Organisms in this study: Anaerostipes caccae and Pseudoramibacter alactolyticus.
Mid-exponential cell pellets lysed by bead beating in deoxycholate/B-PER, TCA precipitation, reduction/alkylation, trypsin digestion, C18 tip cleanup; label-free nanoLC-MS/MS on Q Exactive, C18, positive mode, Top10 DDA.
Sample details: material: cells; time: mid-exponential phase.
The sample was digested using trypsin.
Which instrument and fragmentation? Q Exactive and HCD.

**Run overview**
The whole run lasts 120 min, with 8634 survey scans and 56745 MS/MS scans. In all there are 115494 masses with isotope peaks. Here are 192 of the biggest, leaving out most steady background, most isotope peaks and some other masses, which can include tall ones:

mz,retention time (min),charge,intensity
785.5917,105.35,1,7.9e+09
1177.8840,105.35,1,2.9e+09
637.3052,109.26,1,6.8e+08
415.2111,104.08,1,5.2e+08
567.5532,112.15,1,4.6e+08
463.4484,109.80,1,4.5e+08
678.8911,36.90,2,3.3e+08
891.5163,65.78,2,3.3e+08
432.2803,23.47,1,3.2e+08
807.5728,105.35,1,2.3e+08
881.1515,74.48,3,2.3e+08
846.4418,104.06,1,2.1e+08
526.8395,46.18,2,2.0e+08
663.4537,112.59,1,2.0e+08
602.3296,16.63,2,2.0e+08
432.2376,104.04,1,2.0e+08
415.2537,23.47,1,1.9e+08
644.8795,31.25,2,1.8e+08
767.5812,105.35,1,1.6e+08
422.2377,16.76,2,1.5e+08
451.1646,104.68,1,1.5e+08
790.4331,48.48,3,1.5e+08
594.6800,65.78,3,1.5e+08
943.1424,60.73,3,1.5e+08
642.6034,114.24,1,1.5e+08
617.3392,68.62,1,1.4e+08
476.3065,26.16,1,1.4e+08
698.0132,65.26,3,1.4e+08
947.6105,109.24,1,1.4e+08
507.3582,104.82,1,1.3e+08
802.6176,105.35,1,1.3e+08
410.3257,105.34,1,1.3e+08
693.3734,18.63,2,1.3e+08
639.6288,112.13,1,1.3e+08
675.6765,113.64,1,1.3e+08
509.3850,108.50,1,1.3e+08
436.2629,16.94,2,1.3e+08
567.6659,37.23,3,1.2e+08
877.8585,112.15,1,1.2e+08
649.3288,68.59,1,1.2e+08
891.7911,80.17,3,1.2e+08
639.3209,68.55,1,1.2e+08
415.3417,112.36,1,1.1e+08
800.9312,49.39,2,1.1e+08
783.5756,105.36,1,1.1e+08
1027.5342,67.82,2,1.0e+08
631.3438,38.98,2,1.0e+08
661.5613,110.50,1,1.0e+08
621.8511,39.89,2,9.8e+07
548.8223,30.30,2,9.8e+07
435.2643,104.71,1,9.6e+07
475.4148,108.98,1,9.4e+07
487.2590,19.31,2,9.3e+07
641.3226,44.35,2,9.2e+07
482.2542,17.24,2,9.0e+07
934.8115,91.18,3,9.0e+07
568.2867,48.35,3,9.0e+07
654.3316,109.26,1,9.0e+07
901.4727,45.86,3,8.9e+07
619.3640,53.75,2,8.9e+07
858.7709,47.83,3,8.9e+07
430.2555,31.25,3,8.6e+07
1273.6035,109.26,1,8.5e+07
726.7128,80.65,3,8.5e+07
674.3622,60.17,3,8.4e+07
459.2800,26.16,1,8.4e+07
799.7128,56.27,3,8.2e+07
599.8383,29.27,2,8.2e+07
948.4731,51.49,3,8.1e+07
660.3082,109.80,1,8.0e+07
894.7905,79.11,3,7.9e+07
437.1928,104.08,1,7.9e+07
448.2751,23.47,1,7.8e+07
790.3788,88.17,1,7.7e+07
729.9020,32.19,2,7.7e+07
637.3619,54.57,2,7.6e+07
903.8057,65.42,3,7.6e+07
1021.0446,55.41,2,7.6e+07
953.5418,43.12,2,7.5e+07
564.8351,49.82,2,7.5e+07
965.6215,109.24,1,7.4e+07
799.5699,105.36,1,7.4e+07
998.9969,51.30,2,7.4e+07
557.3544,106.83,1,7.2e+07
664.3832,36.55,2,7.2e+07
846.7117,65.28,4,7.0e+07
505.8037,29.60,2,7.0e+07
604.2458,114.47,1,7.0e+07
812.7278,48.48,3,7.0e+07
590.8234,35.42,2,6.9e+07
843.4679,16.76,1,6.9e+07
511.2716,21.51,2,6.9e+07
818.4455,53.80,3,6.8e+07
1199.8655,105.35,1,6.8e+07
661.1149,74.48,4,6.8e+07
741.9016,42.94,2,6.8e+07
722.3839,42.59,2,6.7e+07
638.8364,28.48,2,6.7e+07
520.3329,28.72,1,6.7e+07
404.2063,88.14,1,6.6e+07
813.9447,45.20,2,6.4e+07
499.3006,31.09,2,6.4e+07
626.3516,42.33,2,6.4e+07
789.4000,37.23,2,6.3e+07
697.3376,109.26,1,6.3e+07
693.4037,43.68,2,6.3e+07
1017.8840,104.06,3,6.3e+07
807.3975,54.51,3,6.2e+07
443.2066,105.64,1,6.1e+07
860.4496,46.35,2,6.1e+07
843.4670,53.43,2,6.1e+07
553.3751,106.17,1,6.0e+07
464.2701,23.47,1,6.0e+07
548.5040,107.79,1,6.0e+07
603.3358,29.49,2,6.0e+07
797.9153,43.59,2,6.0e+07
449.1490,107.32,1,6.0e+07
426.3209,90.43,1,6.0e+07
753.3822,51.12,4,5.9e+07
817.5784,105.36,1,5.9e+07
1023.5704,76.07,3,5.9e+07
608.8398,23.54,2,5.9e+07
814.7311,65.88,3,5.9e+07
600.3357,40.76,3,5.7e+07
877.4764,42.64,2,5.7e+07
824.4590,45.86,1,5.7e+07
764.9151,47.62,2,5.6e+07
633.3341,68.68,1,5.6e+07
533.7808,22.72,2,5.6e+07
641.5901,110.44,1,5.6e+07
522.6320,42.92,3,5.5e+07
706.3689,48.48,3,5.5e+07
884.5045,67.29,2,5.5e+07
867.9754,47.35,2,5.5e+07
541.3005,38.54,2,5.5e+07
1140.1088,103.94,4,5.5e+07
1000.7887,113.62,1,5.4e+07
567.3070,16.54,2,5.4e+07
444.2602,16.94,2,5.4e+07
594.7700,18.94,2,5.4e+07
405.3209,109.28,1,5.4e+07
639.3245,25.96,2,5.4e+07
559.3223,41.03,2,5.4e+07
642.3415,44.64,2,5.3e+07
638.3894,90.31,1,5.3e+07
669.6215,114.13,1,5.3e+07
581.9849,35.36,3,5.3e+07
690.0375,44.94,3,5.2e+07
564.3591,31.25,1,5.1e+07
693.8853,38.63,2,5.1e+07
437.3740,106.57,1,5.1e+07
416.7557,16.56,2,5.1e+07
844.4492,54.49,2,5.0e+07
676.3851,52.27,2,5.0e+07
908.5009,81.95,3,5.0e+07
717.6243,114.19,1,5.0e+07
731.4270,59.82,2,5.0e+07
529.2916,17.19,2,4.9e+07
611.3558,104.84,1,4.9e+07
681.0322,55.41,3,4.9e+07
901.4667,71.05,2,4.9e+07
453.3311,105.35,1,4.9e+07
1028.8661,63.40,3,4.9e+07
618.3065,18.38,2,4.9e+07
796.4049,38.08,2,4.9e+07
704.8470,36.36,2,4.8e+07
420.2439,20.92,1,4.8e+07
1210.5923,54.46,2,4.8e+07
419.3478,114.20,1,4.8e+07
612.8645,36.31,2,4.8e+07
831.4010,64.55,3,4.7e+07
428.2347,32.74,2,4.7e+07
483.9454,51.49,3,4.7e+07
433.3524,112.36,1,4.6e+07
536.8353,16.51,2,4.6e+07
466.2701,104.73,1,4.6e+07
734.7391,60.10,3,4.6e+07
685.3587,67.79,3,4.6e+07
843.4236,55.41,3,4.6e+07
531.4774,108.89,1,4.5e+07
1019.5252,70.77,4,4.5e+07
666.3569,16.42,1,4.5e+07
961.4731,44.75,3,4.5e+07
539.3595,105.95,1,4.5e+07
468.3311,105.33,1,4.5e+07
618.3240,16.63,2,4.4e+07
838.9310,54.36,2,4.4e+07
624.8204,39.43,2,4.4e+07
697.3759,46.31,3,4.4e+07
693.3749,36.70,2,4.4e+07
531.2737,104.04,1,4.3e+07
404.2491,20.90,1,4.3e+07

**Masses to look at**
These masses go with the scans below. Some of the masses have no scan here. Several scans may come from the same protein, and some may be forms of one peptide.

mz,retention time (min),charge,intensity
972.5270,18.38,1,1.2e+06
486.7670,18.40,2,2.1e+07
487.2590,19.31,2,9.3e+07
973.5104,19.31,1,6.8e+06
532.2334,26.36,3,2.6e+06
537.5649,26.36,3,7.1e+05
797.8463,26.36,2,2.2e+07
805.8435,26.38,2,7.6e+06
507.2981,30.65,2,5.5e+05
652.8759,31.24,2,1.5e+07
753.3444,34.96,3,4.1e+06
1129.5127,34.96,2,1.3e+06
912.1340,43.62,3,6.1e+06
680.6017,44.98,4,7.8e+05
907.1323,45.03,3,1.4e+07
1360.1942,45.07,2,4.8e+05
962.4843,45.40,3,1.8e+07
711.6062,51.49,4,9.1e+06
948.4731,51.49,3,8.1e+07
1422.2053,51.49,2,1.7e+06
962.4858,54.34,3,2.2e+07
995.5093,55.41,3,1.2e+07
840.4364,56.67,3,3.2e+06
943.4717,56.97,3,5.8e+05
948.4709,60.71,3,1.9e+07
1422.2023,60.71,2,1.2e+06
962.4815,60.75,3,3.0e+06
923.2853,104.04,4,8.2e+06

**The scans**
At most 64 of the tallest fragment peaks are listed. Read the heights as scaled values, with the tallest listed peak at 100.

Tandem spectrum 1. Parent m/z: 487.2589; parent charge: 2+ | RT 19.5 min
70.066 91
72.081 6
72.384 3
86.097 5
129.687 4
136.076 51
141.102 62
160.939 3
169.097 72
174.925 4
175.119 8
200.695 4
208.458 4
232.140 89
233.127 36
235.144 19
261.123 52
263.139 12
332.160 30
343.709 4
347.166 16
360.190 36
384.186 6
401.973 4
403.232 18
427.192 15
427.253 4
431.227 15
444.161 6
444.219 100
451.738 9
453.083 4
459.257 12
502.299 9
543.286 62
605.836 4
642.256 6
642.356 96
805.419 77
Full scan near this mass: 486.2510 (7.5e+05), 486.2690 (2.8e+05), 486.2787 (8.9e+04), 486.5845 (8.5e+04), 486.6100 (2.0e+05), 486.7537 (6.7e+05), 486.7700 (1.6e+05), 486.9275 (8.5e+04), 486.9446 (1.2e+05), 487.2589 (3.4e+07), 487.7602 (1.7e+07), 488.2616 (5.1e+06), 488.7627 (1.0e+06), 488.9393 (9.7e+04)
Sequence: APYVVPN[Deamidated]GR, 99%
Fragment assignments:
444.219,y4+
642.356,y6+
70.066,imm(P)
232.140,y2+
805.419,y7+
169.097,b2+
141.102,a2+
543.286,y5+
261.123,internal PY
136.076,imm(Y)
360.190,internal PYV
233.127,internal PY-CO
332.160,b3+
235.144,internal YV-CO
403.232,a4+
347.166,y3+
431.227,b4+
427.192,y4-NH3+
459.257,internal PYVV
263.139,internal YV
451.738,y8++
175.119,y1+
72.081,imm(V)

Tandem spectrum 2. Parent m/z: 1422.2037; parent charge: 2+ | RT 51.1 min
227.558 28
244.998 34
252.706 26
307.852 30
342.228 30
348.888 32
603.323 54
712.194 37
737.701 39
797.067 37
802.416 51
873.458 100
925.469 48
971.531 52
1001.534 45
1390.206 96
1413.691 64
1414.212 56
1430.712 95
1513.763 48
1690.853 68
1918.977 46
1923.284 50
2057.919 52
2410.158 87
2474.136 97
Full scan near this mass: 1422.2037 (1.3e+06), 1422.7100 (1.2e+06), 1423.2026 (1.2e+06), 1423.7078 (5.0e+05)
Sequence: AGIKPEDVDEVLM[Oxidation]GC[Carbamidomethyl]VLQAAQGQSVGR, 90%
Fragment assignments:
873.458,y9+
2474.136,y23+
1390.206,p-CH4SO++
1430.712,y14+
1690.853,y16+
1413.691,b13+
603.323,y6+
802.416,y8+
1513.763,y15-CH4SO+
925.469,b9+
1918.977,y18+

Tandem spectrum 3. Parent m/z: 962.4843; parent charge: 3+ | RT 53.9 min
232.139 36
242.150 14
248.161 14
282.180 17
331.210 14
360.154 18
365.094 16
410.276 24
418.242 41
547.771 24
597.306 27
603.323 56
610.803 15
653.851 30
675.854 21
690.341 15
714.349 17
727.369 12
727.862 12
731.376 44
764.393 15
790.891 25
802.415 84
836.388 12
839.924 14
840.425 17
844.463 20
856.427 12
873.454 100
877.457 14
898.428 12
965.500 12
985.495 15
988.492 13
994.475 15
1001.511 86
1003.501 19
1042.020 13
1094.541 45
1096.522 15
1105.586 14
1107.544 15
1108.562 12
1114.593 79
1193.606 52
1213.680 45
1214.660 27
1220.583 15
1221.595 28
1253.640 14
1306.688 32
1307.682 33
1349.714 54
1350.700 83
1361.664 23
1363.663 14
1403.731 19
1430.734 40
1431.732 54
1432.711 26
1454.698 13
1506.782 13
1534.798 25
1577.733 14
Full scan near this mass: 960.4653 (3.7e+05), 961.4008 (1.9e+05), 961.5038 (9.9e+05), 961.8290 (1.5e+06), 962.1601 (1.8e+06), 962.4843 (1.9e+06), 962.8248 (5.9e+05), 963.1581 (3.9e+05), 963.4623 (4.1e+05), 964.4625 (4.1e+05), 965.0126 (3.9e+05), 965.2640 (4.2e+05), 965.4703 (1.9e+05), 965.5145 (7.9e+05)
Relative to scan 2, the neutral mass is about 42.04 Da heavier. The peaks in common include that scan's y6+, y8+, y9+ and y14+.
Sequence: AGIK[Acetyl]PEDVDEVLM[Oxidation]GC[Carbamidomethyl]VLQAAQGQSVGR, 90%
Fragment assignments:
873.454,y9+
1001.511,y10+
802.415,y8+
1114.593,y11+
603.323,y6+
1431.732,y14+ isotope
1213.680,y12+
731.376,y7+
418.242,y4+
1430.734,y14+
232.139,y2+
714.349,y7-NH3+
365.094,internal M[Oxidation]GC[Carbamidomethyl]
1096.522,b10+
331.210,y3+
1577.733,y15+
242.150,b3+
856.427,y9-NH3+

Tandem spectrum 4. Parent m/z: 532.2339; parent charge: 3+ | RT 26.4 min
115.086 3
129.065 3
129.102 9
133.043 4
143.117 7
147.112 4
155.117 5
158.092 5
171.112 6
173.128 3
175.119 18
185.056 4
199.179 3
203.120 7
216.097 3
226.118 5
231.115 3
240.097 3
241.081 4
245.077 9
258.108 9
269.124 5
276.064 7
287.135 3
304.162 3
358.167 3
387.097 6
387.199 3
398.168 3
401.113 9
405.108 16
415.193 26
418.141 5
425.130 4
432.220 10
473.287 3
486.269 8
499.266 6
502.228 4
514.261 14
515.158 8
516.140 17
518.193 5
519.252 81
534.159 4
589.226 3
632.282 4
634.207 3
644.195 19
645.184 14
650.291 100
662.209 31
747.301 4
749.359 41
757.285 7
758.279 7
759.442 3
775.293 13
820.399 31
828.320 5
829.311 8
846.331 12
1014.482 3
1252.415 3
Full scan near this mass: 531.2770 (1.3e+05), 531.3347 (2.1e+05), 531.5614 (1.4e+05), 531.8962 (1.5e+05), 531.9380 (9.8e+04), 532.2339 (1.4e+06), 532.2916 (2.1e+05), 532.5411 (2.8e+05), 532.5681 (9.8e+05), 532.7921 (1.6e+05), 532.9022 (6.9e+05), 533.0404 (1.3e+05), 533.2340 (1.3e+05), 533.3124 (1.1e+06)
Sequence: QEC[Carbamidomethyl]DEIAVMSQER, 99%
Fragment assignments:
650.291,y5+
519.252,y4+
749.359,y6+
662.209,b5+
820.399,y7+
415.193,y3-NH3+
644.195,b5-H2O+
175.119,y1+
516.140,b4-NH3+
405.108,internal EC[Carbamidomethyl]D
645.184,b5-NH3+
775.293,b6+
846.331,b7+
432.220,y3+
258.108,b2+
245.077,internal DE
401.113,b3-NH3+
515.158,b4-H2O+
829.311,b7-NH3+
203.120,internal VM-CO
757.285,b6-H2O+
276.064,internal C[Carbamidomethyl]D
143.117,internal AV-CO
171.112,internal AV
387.097,internal EC[Carbamidomethyl]D-H2O
828.320,b7-H2O+
518.193,internal C[Carbamidomethyl]DEI
418.141,b3+
158.092,y1-NH3+
632.282,y5-H2O+
133.043,imm(C(cam))
747.301,a6+
502.228,y4-NH3+
241.081,b2-NH3+
216.097,internal SQ
304.162,y2+
240.097,b2-H2O+
287.135,y2-NH3+
231.115,internal VM

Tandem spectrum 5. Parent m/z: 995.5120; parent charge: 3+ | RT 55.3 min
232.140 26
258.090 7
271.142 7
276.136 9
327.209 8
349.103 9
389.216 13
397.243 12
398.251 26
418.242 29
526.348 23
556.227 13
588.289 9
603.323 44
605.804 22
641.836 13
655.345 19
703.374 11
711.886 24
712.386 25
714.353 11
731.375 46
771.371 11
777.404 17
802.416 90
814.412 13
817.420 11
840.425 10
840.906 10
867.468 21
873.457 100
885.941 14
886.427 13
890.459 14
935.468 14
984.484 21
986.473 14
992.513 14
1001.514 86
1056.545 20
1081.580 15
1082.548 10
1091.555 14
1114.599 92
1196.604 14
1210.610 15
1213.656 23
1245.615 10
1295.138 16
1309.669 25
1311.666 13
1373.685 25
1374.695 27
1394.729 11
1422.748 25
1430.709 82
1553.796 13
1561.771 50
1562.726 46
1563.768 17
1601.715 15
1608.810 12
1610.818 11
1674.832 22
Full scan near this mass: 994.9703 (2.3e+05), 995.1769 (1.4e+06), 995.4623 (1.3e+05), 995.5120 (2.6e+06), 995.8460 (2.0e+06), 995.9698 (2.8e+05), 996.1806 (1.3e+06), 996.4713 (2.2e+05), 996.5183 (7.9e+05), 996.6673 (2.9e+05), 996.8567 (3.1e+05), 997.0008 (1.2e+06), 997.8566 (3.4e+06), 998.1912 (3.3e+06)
Sequence: RAGIKPEDVDEVLMGC[Carbamidomethyl]VLQAAQGQSVGR picked at isotope +1, 99%
Fragment assignments:
873.457,y9+
1114.599,y11+
802.416,y8+
1001.514,y10+
1430.709,y14+
1561.771,y15+
731.375,y7+
603.323,y6+
418.242,y4+
1374.695,y13+ isotope
232.140,y2+
398.251,b4+
1309.669,b12+
1373.685,y13+
1422.748,b13+
712.386,b13++ isotope
711.886,b13++
526.348,b5+
1213.656,y12+
1674.832,y16+
605.804,b11++
867.468,b8+
984.484,y10-NH3+
655.345,b12++
777.404,b14++
1210.610,b11+
1081.580,b10+
935.468,b17++
1091.555,b20++
885.941,b16++
556.227,internal PEDVD
1553.796,b14+
714.353,y7-NH3+
1610.818,b15+
703.374,b13-NH3++
1082.548,b20-H2O++
349.103,internal MGC[Carbamidomethyl]
271.142,internal QAA

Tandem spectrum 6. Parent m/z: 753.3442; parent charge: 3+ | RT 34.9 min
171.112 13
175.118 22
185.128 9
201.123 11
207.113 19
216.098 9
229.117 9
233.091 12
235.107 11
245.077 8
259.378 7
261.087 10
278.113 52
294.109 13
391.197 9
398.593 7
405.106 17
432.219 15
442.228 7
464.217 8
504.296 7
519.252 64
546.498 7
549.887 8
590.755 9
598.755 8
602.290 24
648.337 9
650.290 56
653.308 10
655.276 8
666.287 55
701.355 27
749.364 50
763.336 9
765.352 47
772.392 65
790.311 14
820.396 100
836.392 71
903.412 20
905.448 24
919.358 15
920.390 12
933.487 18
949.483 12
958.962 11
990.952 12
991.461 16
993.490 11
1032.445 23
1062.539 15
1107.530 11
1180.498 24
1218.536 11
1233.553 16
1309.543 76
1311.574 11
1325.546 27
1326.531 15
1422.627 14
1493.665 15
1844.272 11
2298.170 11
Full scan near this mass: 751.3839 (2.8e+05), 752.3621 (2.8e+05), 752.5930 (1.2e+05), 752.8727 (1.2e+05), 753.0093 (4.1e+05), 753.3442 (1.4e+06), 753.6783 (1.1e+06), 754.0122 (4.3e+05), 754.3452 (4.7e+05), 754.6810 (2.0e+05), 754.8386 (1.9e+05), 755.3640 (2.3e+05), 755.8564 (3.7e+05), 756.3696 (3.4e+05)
Against scan 4, this peptide measures about 663.33 Da heavier. Recurring here: that scan's y1+, y3+ and y4+.
Sequence: YNLTRQEC[Carbamidomethyl]DEIAVM[Oxidation]SQER, 99%
Fragment assignments:
1309.543,b10+
836.392,y7+
772.392,y7-CH4SO+
519.252,y4+
666.287,y5+
278.113,b2+
765.352,y6+
701.355,y6-CH4SO+
602.290,y5-CH4SO+
905.448,b7+
1180.498,b9+
175.118,y1+
405.106,internal EC[Carbamidomethyl]D
991.461,y16++ isotope
1493.665,b12+
432.219,y3+
1422.627,b11+
171.112,internal AV
949.483,y8+
990.952,y16++
958.962,y16-CH4SO++
261.087,b2-NH3+
185.128,internal IA
391.197,b3+
590.755,b9++
216.098,internal SQ
655.276,b10++
245.077,internal DE

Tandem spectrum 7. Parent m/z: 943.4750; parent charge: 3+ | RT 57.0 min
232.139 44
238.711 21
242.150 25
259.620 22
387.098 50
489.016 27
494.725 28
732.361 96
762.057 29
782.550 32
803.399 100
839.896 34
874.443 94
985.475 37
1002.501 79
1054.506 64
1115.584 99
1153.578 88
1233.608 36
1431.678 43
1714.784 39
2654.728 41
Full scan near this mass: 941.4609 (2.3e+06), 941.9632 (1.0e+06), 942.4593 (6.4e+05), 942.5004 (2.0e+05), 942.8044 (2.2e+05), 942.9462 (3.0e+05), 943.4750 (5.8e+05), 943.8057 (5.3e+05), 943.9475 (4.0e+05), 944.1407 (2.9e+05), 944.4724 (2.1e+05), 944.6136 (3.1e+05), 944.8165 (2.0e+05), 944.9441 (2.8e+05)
Sequence: AGIKPEDVDEVLMGC[Carbamidomethyl]VLQAAQGQ[Deamidated]SVGR, 45%; alternatively AGIKPEDVDEVLMGC[Carbamidomethyl]VLQAAQ[Deamidated]GQSVGR, 40%
Same sequence; the site is what is uncertain.
Fragment assignments (first sequence):
803.399,y8+
1115.584,y11+
732.361,y7+
874.443,y9+
1153.578,b11+
1002.501,y10+
1054.506,b10+
232.139,y2+
1431.678,y14+
985.475,y10-NH3+
242.150,b3+

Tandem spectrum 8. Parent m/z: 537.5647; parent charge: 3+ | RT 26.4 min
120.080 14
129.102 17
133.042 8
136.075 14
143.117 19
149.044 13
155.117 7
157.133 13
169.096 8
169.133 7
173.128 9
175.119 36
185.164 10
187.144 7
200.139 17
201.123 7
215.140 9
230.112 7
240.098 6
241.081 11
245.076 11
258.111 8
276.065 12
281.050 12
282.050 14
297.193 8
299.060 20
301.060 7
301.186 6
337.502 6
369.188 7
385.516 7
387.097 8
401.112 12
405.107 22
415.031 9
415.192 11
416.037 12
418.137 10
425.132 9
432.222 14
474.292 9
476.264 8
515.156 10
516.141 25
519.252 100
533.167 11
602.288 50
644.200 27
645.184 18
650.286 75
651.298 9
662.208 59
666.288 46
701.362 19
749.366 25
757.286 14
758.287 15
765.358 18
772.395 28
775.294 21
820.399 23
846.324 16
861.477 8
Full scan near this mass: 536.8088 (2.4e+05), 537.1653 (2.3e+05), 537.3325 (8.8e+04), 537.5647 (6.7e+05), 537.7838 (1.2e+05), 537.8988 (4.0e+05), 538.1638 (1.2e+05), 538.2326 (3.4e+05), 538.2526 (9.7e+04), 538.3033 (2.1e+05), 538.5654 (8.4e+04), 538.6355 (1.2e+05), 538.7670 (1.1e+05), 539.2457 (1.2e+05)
Relative to scan 4, the neutral mass is about 15.99 Da heavier. The peaks in common include scan 4's b2+, b3+, b5+, b6+, b7+, y1+, y3+ and y4+. Shifted by that mass: that scan's y5+ to 666.288, y6+ to 765.358.
Sequence: QEC[Carbamidomethyl]DEIAVM[Oxidation]SQER, 99%
Fragment assignments:
519.252,y4+
662.208,b5+
602.288,y5-CH4SO+
666.288,y5+
175.119,y1+
772.395,y7-CH4SO+
644.200,b5-H2O+
516.141,b4-NH3+
405.107,internal EC[Carbamidomethyl]D
775.294,b6+
701.362,y6-CH4SO+
645.184,b5-NH3+
765.358,y6+
846.324,b7+
432.222,y3+
757.286,b6-H2O+
276.065,internal C[Carbamidomethyl]D
401.112,b3-NH3+
533.167,b4+
245.076,internal DE
415.192,y3-NH3+
241.081,b2-NH3+
418.137,b3+
515.156,b4-H2O+
387.097,internal EC[Carbamidomethyl]D-H2O
258.111,b2+
133.042,imm(C(cam))
230.112,a2+
240.098,b2-H2O+

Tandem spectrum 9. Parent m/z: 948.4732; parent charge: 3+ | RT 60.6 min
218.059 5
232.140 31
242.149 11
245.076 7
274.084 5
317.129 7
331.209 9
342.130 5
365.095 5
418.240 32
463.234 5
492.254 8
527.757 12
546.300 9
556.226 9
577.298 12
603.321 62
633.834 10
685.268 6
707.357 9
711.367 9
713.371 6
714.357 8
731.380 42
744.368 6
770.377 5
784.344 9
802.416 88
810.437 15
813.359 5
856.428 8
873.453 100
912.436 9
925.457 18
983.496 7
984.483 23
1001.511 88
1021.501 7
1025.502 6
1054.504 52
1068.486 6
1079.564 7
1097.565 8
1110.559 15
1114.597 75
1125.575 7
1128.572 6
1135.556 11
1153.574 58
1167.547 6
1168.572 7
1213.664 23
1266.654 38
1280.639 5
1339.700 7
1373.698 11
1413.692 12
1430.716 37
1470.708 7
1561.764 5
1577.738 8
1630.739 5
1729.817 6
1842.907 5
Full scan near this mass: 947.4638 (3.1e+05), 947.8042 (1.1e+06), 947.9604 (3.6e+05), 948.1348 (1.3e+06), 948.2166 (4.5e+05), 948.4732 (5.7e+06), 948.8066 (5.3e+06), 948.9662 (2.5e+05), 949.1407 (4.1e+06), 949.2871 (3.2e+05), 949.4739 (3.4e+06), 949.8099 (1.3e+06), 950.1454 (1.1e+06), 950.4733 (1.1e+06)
Same neutral mass as scan 2, in a different charge state, but 9 min later. The peaks in common include scan 2's b9+, b13+, y6+, y8+, y9+ and y14+.
Sequence: AGIKPEDVDEVLM[Oxidation]GC[Carbamidomethyl]VLQAAQGQSVGR, 99%
Fragment assignments:
873.453,y9+
802.416,y8+
1001.511,y10+
1114.597,y11+
603.321,y6+
1153.574,b11+
1054.504,b10+
731.380,y7+
1266.654,b12+
1430.716,y14+
418.240,y4+
232.140,y2+
1213.664,y12+
984.483,y10-NH3+
925.457,b9+
810.437,b8+
1413.692,b13+
527.757,b10++
242.149,b3+
1135.556,b11-H2O+
1373.698,y13+
633.834,b12++
556.226,internal PEDVD
331.209,y3+
711.367,b7+
546.300,y5+
707.357,b13++
492.254,y10-H2O++
1577.738,y15+
856.428,y9-NH3+
1097.565,y11-NH3+
714.357,y7-NH3+
317.129,internal GC[Carbamidomethyl]V
1021.501,b19++
245.076,internal ED
983.496,y10-H2O+
1470.708,b14+
1125.575,a11+
685.268,internal PEDVDE
713.371,y7-H2O+
1729.817,b16+
218.059,internal GC[Carbamidomethyl]
342.130,internal PED
463.234,b9++
1630.739,b15+
1842.907,b17+
365.095,internal M[Oxidation]GC[Carbamidomethyl]

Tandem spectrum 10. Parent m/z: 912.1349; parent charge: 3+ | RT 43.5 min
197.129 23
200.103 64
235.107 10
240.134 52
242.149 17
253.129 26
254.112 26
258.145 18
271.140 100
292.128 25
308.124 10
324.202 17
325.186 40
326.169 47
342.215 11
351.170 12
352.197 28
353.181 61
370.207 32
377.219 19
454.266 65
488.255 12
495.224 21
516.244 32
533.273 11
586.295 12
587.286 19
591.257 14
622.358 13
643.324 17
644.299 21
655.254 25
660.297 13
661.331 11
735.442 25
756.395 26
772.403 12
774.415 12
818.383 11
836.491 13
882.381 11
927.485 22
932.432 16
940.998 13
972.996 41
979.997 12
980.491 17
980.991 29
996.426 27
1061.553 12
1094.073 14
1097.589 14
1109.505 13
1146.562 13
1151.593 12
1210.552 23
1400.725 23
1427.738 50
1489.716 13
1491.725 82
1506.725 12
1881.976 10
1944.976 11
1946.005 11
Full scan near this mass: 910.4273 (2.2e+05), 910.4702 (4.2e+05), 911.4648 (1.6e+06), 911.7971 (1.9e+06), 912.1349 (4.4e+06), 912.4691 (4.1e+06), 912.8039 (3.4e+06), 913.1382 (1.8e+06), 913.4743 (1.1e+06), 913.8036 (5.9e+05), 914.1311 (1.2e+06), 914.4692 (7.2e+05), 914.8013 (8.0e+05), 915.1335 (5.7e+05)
Sequence: QAAVYAGIP[Oxidation]VEKPALTLNNLC[Carbamidomethyl]GSGM[Oxidation]K, 60%
Fragment assignments:
271.140,b3+
1491.725,y14+
454.266,internal VEKP
200.103,b2+
353.181,b4-NH3+
240.134,internal EK-H2O
1427.738,y14-CH4SO+
370.207,b4+
516.244,b5-NH3+
980.991,y18++
352.197,b4-H2O+
996.426,y9+
253.129,b3-H2O+
254.112,b3-NH3+
655.254,y6+
292.128,internal YAG
1210.552,y11+
644.299,b7-NH3+
495.224,y5+
587.286,b6-NH3+
258.145,internal EK
643.324,b7-H2O+
242.149,internal AAV
591.257,y6-CH4SO+
1146.562,y11-CH4SO+
1109.505,y10+
351.170,y3+
774.415,b8+
586.295,b6-H2O+
882.381,y8+
661.331,b7+
342.215,a4+
818.383,y8-CH4SO+
533.273,b5+
235.107,internal YA

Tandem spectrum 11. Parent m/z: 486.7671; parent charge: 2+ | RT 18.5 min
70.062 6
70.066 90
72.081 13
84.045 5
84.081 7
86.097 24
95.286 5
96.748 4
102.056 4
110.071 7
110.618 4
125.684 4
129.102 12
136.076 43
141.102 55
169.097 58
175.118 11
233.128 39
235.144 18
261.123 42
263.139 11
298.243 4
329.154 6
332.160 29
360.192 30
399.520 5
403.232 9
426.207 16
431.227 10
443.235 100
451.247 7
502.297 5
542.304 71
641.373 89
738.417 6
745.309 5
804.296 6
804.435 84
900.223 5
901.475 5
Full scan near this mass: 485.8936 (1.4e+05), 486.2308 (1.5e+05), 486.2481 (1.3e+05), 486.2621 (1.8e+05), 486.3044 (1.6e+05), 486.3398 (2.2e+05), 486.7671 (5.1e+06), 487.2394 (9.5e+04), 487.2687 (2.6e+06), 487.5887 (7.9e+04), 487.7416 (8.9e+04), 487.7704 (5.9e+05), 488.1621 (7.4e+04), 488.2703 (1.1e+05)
Relative to scan 1, the neutral mass is about 0.98 Da lighter. Shared peaks include scan 1's b2+, b3+, b4+ and y1+. Moved by the same mass, divided by the ion's charge: that scan's y4+ to 443.235, y5+ to 542.304, y6+ to 641.373, y7+ to 804.435, y8++ to 451.247.
Sequence: APYVVPNGR, 99%
Fragment assignments:
443.235,y4+
70.066,imm(P)
641.373,y6+
804.435,y7+
542.304,y5+
169.097,b2+
141.102,a2+
136.076,imm(Y)
261.123,internal PY
233.128,internal PY-CO
360.192,internal PYV
332.160,b3+
426.207,y4-NH3+
72.081,imm(V)
175.118,y1+
263.139,y5-NH3++
431.227,b4+
403.232,a4+
451.247,y8++
329.154,y3-NH3+

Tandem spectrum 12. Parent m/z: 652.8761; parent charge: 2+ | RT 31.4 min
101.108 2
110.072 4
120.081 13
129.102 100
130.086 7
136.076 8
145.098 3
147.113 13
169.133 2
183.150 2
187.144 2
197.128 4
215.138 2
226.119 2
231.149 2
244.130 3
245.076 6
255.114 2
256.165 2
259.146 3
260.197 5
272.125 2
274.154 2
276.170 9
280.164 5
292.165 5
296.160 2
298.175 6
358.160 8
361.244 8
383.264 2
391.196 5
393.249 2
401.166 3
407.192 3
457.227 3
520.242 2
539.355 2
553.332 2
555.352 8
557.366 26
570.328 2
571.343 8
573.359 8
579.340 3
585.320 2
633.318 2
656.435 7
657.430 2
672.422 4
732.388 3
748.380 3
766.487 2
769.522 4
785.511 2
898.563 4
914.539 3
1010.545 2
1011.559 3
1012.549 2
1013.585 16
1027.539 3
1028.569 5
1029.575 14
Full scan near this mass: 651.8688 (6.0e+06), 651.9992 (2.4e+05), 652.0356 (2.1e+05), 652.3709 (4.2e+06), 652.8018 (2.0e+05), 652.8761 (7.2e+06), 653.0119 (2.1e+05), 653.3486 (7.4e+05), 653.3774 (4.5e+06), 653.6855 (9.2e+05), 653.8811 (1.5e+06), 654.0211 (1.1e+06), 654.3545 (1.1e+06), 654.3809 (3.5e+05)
Sequence: FKDEIVP[Oxidation]VTIK, 70%
Fragment assignments:
129.102,y1-H2O+
1029.575,y9+
147.113,y1+
120.081,imm(F)
276.170,b2+
361.244,y3+
573.359,y5+
358.160,internal DEI
555.352,y5-H2O+
130.086,y1-NH3+
260.197,y2+
391.196,b3+
672.422,y6+
732.388,b6+
457.227,internal DEIV
579.340,y10++
259.146,b2-NH3+
1027.539,b9-H2O+
1011.559,y9-H2O+
785.511,y7+
101.108,imm(K)
570.328,y10-H2O++
520.242,b4+
633.318,b5+
1012.549,y9-NH3+

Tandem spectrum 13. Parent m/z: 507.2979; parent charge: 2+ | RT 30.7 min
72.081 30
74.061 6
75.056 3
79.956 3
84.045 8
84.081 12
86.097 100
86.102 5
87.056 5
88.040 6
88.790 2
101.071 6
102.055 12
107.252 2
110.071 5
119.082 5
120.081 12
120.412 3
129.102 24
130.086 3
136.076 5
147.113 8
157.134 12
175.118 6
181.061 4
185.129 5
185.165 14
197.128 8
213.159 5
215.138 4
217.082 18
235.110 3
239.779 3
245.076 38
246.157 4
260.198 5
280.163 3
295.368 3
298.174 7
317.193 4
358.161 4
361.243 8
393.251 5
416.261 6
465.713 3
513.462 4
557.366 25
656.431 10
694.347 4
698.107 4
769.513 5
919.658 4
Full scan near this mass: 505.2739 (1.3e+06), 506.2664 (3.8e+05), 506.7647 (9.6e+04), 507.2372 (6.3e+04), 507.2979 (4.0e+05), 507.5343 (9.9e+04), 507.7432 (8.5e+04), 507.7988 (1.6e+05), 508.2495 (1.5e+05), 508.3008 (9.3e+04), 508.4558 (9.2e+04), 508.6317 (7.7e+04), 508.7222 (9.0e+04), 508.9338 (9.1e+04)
Sequence: DEIVPVTIK, 99%
Fragment assignments:
86.097,imm(L/I)
245.076,b2+
72.081,imm(V)
557.366,y5+
129.102,y1-H2O+
217.082,a2+
185.165,internal IV-CO
84.081,imm(K-NH3)
102.055,imm(E)
656.431,y6+
84.045,imm(E-H2O)
197.128,internal VP
361.243,y3+
147.113,y1+
298.174,internal PVT
88.040,a1+
74.061,imm(T)
213.159,internal IV
260.198,y2+
769.513,y7+
358.161,b3+
215.138,internal TI
130.086,y1-NH3+

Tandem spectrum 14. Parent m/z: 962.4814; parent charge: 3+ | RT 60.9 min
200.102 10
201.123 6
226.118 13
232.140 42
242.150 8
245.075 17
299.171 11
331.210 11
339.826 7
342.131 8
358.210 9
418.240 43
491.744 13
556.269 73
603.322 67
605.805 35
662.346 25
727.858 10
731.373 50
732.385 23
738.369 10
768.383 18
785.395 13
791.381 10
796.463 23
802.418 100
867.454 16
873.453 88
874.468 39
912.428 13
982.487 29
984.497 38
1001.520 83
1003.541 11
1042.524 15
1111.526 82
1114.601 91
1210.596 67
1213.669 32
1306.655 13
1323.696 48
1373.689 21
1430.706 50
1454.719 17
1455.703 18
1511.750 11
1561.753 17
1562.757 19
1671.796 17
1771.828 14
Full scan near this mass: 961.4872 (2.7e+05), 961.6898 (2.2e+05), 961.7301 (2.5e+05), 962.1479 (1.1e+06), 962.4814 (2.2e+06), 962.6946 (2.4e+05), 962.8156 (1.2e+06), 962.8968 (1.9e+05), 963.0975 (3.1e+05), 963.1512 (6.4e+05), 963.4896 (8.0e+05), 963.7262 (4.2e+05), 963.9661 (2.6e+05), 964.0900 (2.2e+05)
The same precursor as scan 3, but 7 min later. Shared peaks include that scan's y6+, y7+, y8+, y9+, y10+, y11+, y12+ and y14+.
Sequence: AGIK[Acetyl]PEDVDEVLM[Oxidation]GC[Carbamidomethyl]VLQAAQGQSVGR, 98%
Fragment assignments:
802.418,y8+
1114.601,y11+
873.453,y9+
1001.520,y10+
603.322,y6+
731.373,y7+
1430.706,y14+
418.240,y4+
232.140,y2+
984.497,y10-NH3+
1213.669,y12+
1373.689,y13+
1455.703,b13+
245.075,internal ED
1771.828,b16+
785.395,y8-NH3+
331.210,y3+
200.102,internal QA
342.131,internal PED
242.150,b3+

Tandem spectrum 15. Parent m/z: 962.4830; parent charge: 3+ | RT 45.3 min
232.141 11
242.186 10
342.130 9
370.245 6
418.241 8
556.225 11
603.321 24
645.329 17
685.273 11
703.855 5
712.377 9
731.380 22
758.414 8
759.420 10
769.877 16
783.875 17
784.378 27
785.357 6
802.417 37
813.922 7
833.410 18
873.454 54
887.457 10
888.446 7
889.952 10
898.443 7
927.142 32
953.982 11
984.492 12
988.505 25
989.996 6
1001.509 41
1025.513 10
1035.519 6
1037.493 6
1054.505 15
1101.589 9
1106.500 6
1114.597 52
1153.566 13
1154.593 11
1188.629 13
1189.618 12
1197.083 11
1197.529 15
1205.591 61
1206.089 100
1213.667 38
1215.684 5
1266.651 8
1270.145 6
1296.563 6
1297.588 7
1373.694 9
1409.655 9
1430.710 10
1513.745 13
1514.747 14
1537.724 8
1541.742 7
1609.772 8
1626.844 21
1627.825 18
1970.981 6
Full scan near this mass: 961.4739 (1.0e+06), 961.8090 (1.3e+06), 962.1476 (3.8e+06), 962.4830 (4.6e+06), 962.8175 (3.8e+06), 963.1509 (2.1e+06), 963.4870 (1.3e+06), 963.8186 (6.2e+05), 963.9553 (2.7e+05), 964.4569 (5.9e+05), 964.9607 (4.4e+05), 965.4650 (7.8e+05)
Same precursor as scan 3, but 9 min earlier. The peaks in common include scan 3's y6+, y7+, y8+, y9+, y10+, y11+, y12+ and y14+.
Sequence: AGIK[Acetyl]PEDVDEVLM[Oxidation]GC[Carbamidomethyl]VLQAAQGQSVGR, 85%
Fragment assignments:
873.454,y9+
1114.597,y11+
1001.509,y10+
1213.667,y12+
802.417,y8+
603.321,y6+
731.380,y7+
1626.844,y16-CH4SO+
1514.747,y15-CH4SO+ isotope
1513.745,y15-CH4SO+
984.492,y10-NH3+
556.225,internal PEDVD
232.141,y2+
1430.710,y14+
1373.694,y13+
342.130,internal PED
418.241,y4+

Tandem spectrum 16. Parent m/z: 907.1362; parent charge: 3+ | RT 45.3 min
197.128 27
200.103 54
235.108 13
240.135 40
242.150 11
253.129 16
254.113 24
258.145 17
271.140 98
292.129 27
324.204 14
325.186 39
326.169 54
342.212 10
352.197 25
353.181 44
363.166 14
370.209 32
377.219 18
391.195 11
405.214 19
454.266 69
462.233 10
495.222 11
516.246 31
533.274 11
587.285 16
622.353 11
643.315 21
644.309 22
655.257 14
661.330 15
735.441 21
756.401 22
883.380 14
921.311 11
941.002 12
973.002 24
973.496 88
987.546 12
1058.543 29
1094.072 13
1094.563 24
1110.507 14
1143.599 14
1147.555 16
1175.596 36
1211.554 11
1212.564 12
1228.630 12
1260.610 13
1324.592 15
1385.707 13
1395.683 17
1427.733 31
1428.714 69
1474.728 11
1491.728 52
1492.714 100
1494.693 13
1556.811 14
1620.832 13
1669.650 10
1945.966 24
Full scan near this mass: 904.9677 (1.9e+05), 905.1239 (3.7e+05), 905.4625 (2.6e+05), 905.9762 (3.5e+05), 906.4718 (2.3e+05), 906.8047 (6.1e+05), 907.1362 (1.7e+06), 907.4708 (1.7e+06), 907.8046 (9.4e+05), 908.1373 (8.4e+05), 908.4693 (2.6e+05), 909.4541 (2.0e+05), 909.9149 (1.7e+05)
Sequence: QAAVYAGIPVEKPALTLNN[Deamidated]LC[Carbamidomethyl]GSGM[Oxidation]K, 85%; alternatively QAAVYAGIPVEKPALTLN[Deamidated]NLC[Carbamidomethyl]GSGM[Oxidation]K, 15%
Same sequence; the site is what is uncertain.
Fragment assignments (first sequence):
1492.714,y14+
271.140,b3+
973.496,y18++
454.266,internal PVEK
1428.714,y14-CH4SO+
200.103,b2+
353.181,b4-NH3+
240.135,internal EK-H2O
1175.596,y22++
370.209,b4+
516.246,b5-NH3+
1058.543,y20++
292.129,internal YAG
197.128,internal PV
352.197,b4-H2O+
1945.966,y18+
254.113,b3-NH3+
756.401,b8-H2O+
644.309,b7-NH3+
643.315,b7-H2O+
405.214,internal AAVY
1395.683,y13+
258.145,internal EK
253.129,b3-H2O+
587.285,b6-NH3+
661.330,b7+
655.257,y6+
883.380,y8+
1556.811,y15-CH4SO+
1143.599,y22-CH4SO++
1110.507,y10+
1094.072,y21++
235.108,internal YA
1620.832,y15+
1212.564,y11+ isotope
242.150,internal AAV
622.353,internal PVEKPA
1211.554,y11+
495.222,y5+
1474.728,y14-H2O+
533.274,b5+
342.212,a4+

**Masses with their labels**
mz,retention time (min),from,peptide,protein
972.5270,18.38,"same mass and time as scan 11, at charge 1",APYVVPNGR,Acetyl-CoA acetyltransferase (E6MHW2)
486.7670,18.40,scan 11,APYVVPNGR,Acetyl-CoA acetyltransferase (E6MHW2)
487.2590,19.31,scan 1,APYVVPN[Deamidated]GR,Acetyl-CoA acetyltransferase (E6MHW2)
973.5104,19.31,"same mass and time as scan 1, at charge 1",APYVVPN[Deamidated]GR,Acetyl-CoA acetyltransferase (E6MHW2)
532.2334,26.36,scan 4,QEC[Carbamidomethyl]DEIAVMSQER,Acetyl-CoA acetyltransferase (E6MHW2)
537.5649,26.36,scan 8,QEC[Carbamidomethyl]DEIAVM[Oxidation]SQER,Acetyl-CoA acetyltransferase (E6MHW2)
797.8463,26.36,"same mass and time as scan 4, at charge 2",QEC[Carbamidomethyl]DEIAVMSQER,Acetyl-CoA acetyltransferase (E6MHW2)
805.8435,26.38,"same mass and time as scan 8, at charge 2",QEC[Carbamidomethyl]DEIAVM[Oxidation]SQER,Acetyl-CoA acetyltransferase (E6MHW2)
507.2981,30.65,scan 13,DEIVPVTIK,Acetyl-CoA acetyltransferase (E6MHW2)
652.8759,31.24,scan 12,FKDEIVP[Oxidation]VTIK (uncertain),"Acetyl-CoA acetyltransferase (E6MHW2), if the peptide is right"
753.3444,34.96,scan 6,YNLTRQEC[Carbamidomethyl]DEIAVM[Oxidation]SQER,Acetyl-CoA acetyltransferase (E6MHW2)
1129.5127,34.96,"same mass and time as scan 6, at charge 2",YNLTRQEC[Carbamidomethyl]DEIAVM[Oxidation]SQER,Acetyl-CoA acetyltransferase (E6MHW2)
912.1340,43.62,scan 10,QAAVYAGIP[Oxidation]VEKPALTLNNLC[Carbamidomethyl]GSGM[Oxidation]K (uncertain),"Acetyl-CoA acetyltransferase (E6MHW2), if the peptide is right"
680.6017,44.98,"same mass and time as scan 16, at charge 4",QAAVYAGIPVEKPALTLNN[Deamidated]LC[Carbamidomethyl]GSGM[Oxidation]K (site uncertain),Acetyl-CoA acetyltransferase (E6MHW2)
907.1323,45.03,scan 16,QAAVYAGIPVEKPALTLNN[Deamidated]LC[Carbamidomethyl]GSGM[Oxidation]K (site uncertain),Acetyl-CoA acetyltransferase (E6MHW2)
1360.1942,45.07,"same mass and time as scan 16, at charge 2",QAAVYAGIPVEKPALTLNN[Deamidated]LC[Carbamidomethyl]GSGM[Oxidation]K (site uncertain),Acetyl-CoA acetyltransferase (E6MHW2)
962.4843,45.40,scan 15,AGIK[Acetyl]PEDVDEVLM[Oxidation]GC[Carbamidomethyl]VLQAAQGQSVGR,Acetyl-CoA acetyltransferase (E6MHW2)
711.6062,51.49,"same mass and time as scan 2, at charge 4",AGIKPEDVDEVLM[Oxidation]GC[Carbamidomethyl]VLQAAQGQSVGR,Acetyl-CoA acetyltransferase (E6MHW2)
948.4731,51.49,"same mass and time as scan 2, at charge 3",AGIKPEDVDEVLM[Oxidation]GC[Carbamidomethyl]VLQAAQGQSVGR,Acetyl-CoA acetyltransferase (E6MHW2)
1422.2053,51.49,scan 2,AGIKPEDVDEVLM[Oxidation]GC[Carbamidomethyl]VLQAAQGQSVGR,Acetyl-CoA acetyltransferase (E6MHW2)
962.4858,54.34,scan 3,AGIK[Acetyl]PEDVDEVLM[Oxidation]GC[Carbamidomethyl]VLQAAQGQSVGR,Acetyl-CoA acetyltransferase (E6MHW2)
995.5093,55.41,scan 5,RAGIKPEDVDEVLMGC[Carbamidomethyl]VLQAAQGQSVGR picked at isotope +1,Acetyl-CoA acetyltransferase (E6MHW2)
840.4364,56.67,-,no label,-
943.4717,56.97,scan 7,AGIKPEDVDEVLMGC[Carbamidomethyl]VLQAAQGQ[Deamidated]SVGR (site uncertain),Acetyl-CoA acetyltransferase (E6MHW2)
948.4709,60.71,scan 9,AGIKPEDVDEVLM[Oxidation]GC[Carbamidomethyl]VLQAAQGQSVGR,Acetyl-CoA acetyltransferase (E6MHW2)
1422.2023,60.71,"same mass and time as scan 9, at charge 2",AGIKPEDVDEVLM[Oxidation]GC[Carbamidomethyl]VLQAAQGQSVGR,Acetyl-CoA acetyltransferase (E6MHW2)
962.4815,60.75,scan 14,AGIK[Acetyl]PEDVDEVLM[Oxidation]GC[Carbamidomethyl]VLQAAQGQSVGR,Acetyl-CoA acetyltransferase (E6MHW2)
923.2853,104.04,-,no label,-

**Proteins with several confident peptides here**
- Scans 1, 2, 3, 4, 5, 6, 7, 8, 9, 11, 13, 14, 15 and 16: 7 peptides of Acetyl-CoA acetyltransferase (HMP0721_1667, E6MHW2). These scans cover residues 46-99, 127-135, 174-191 and 203-211 of its 399 residues. Scans 10 and 12 may belong here too.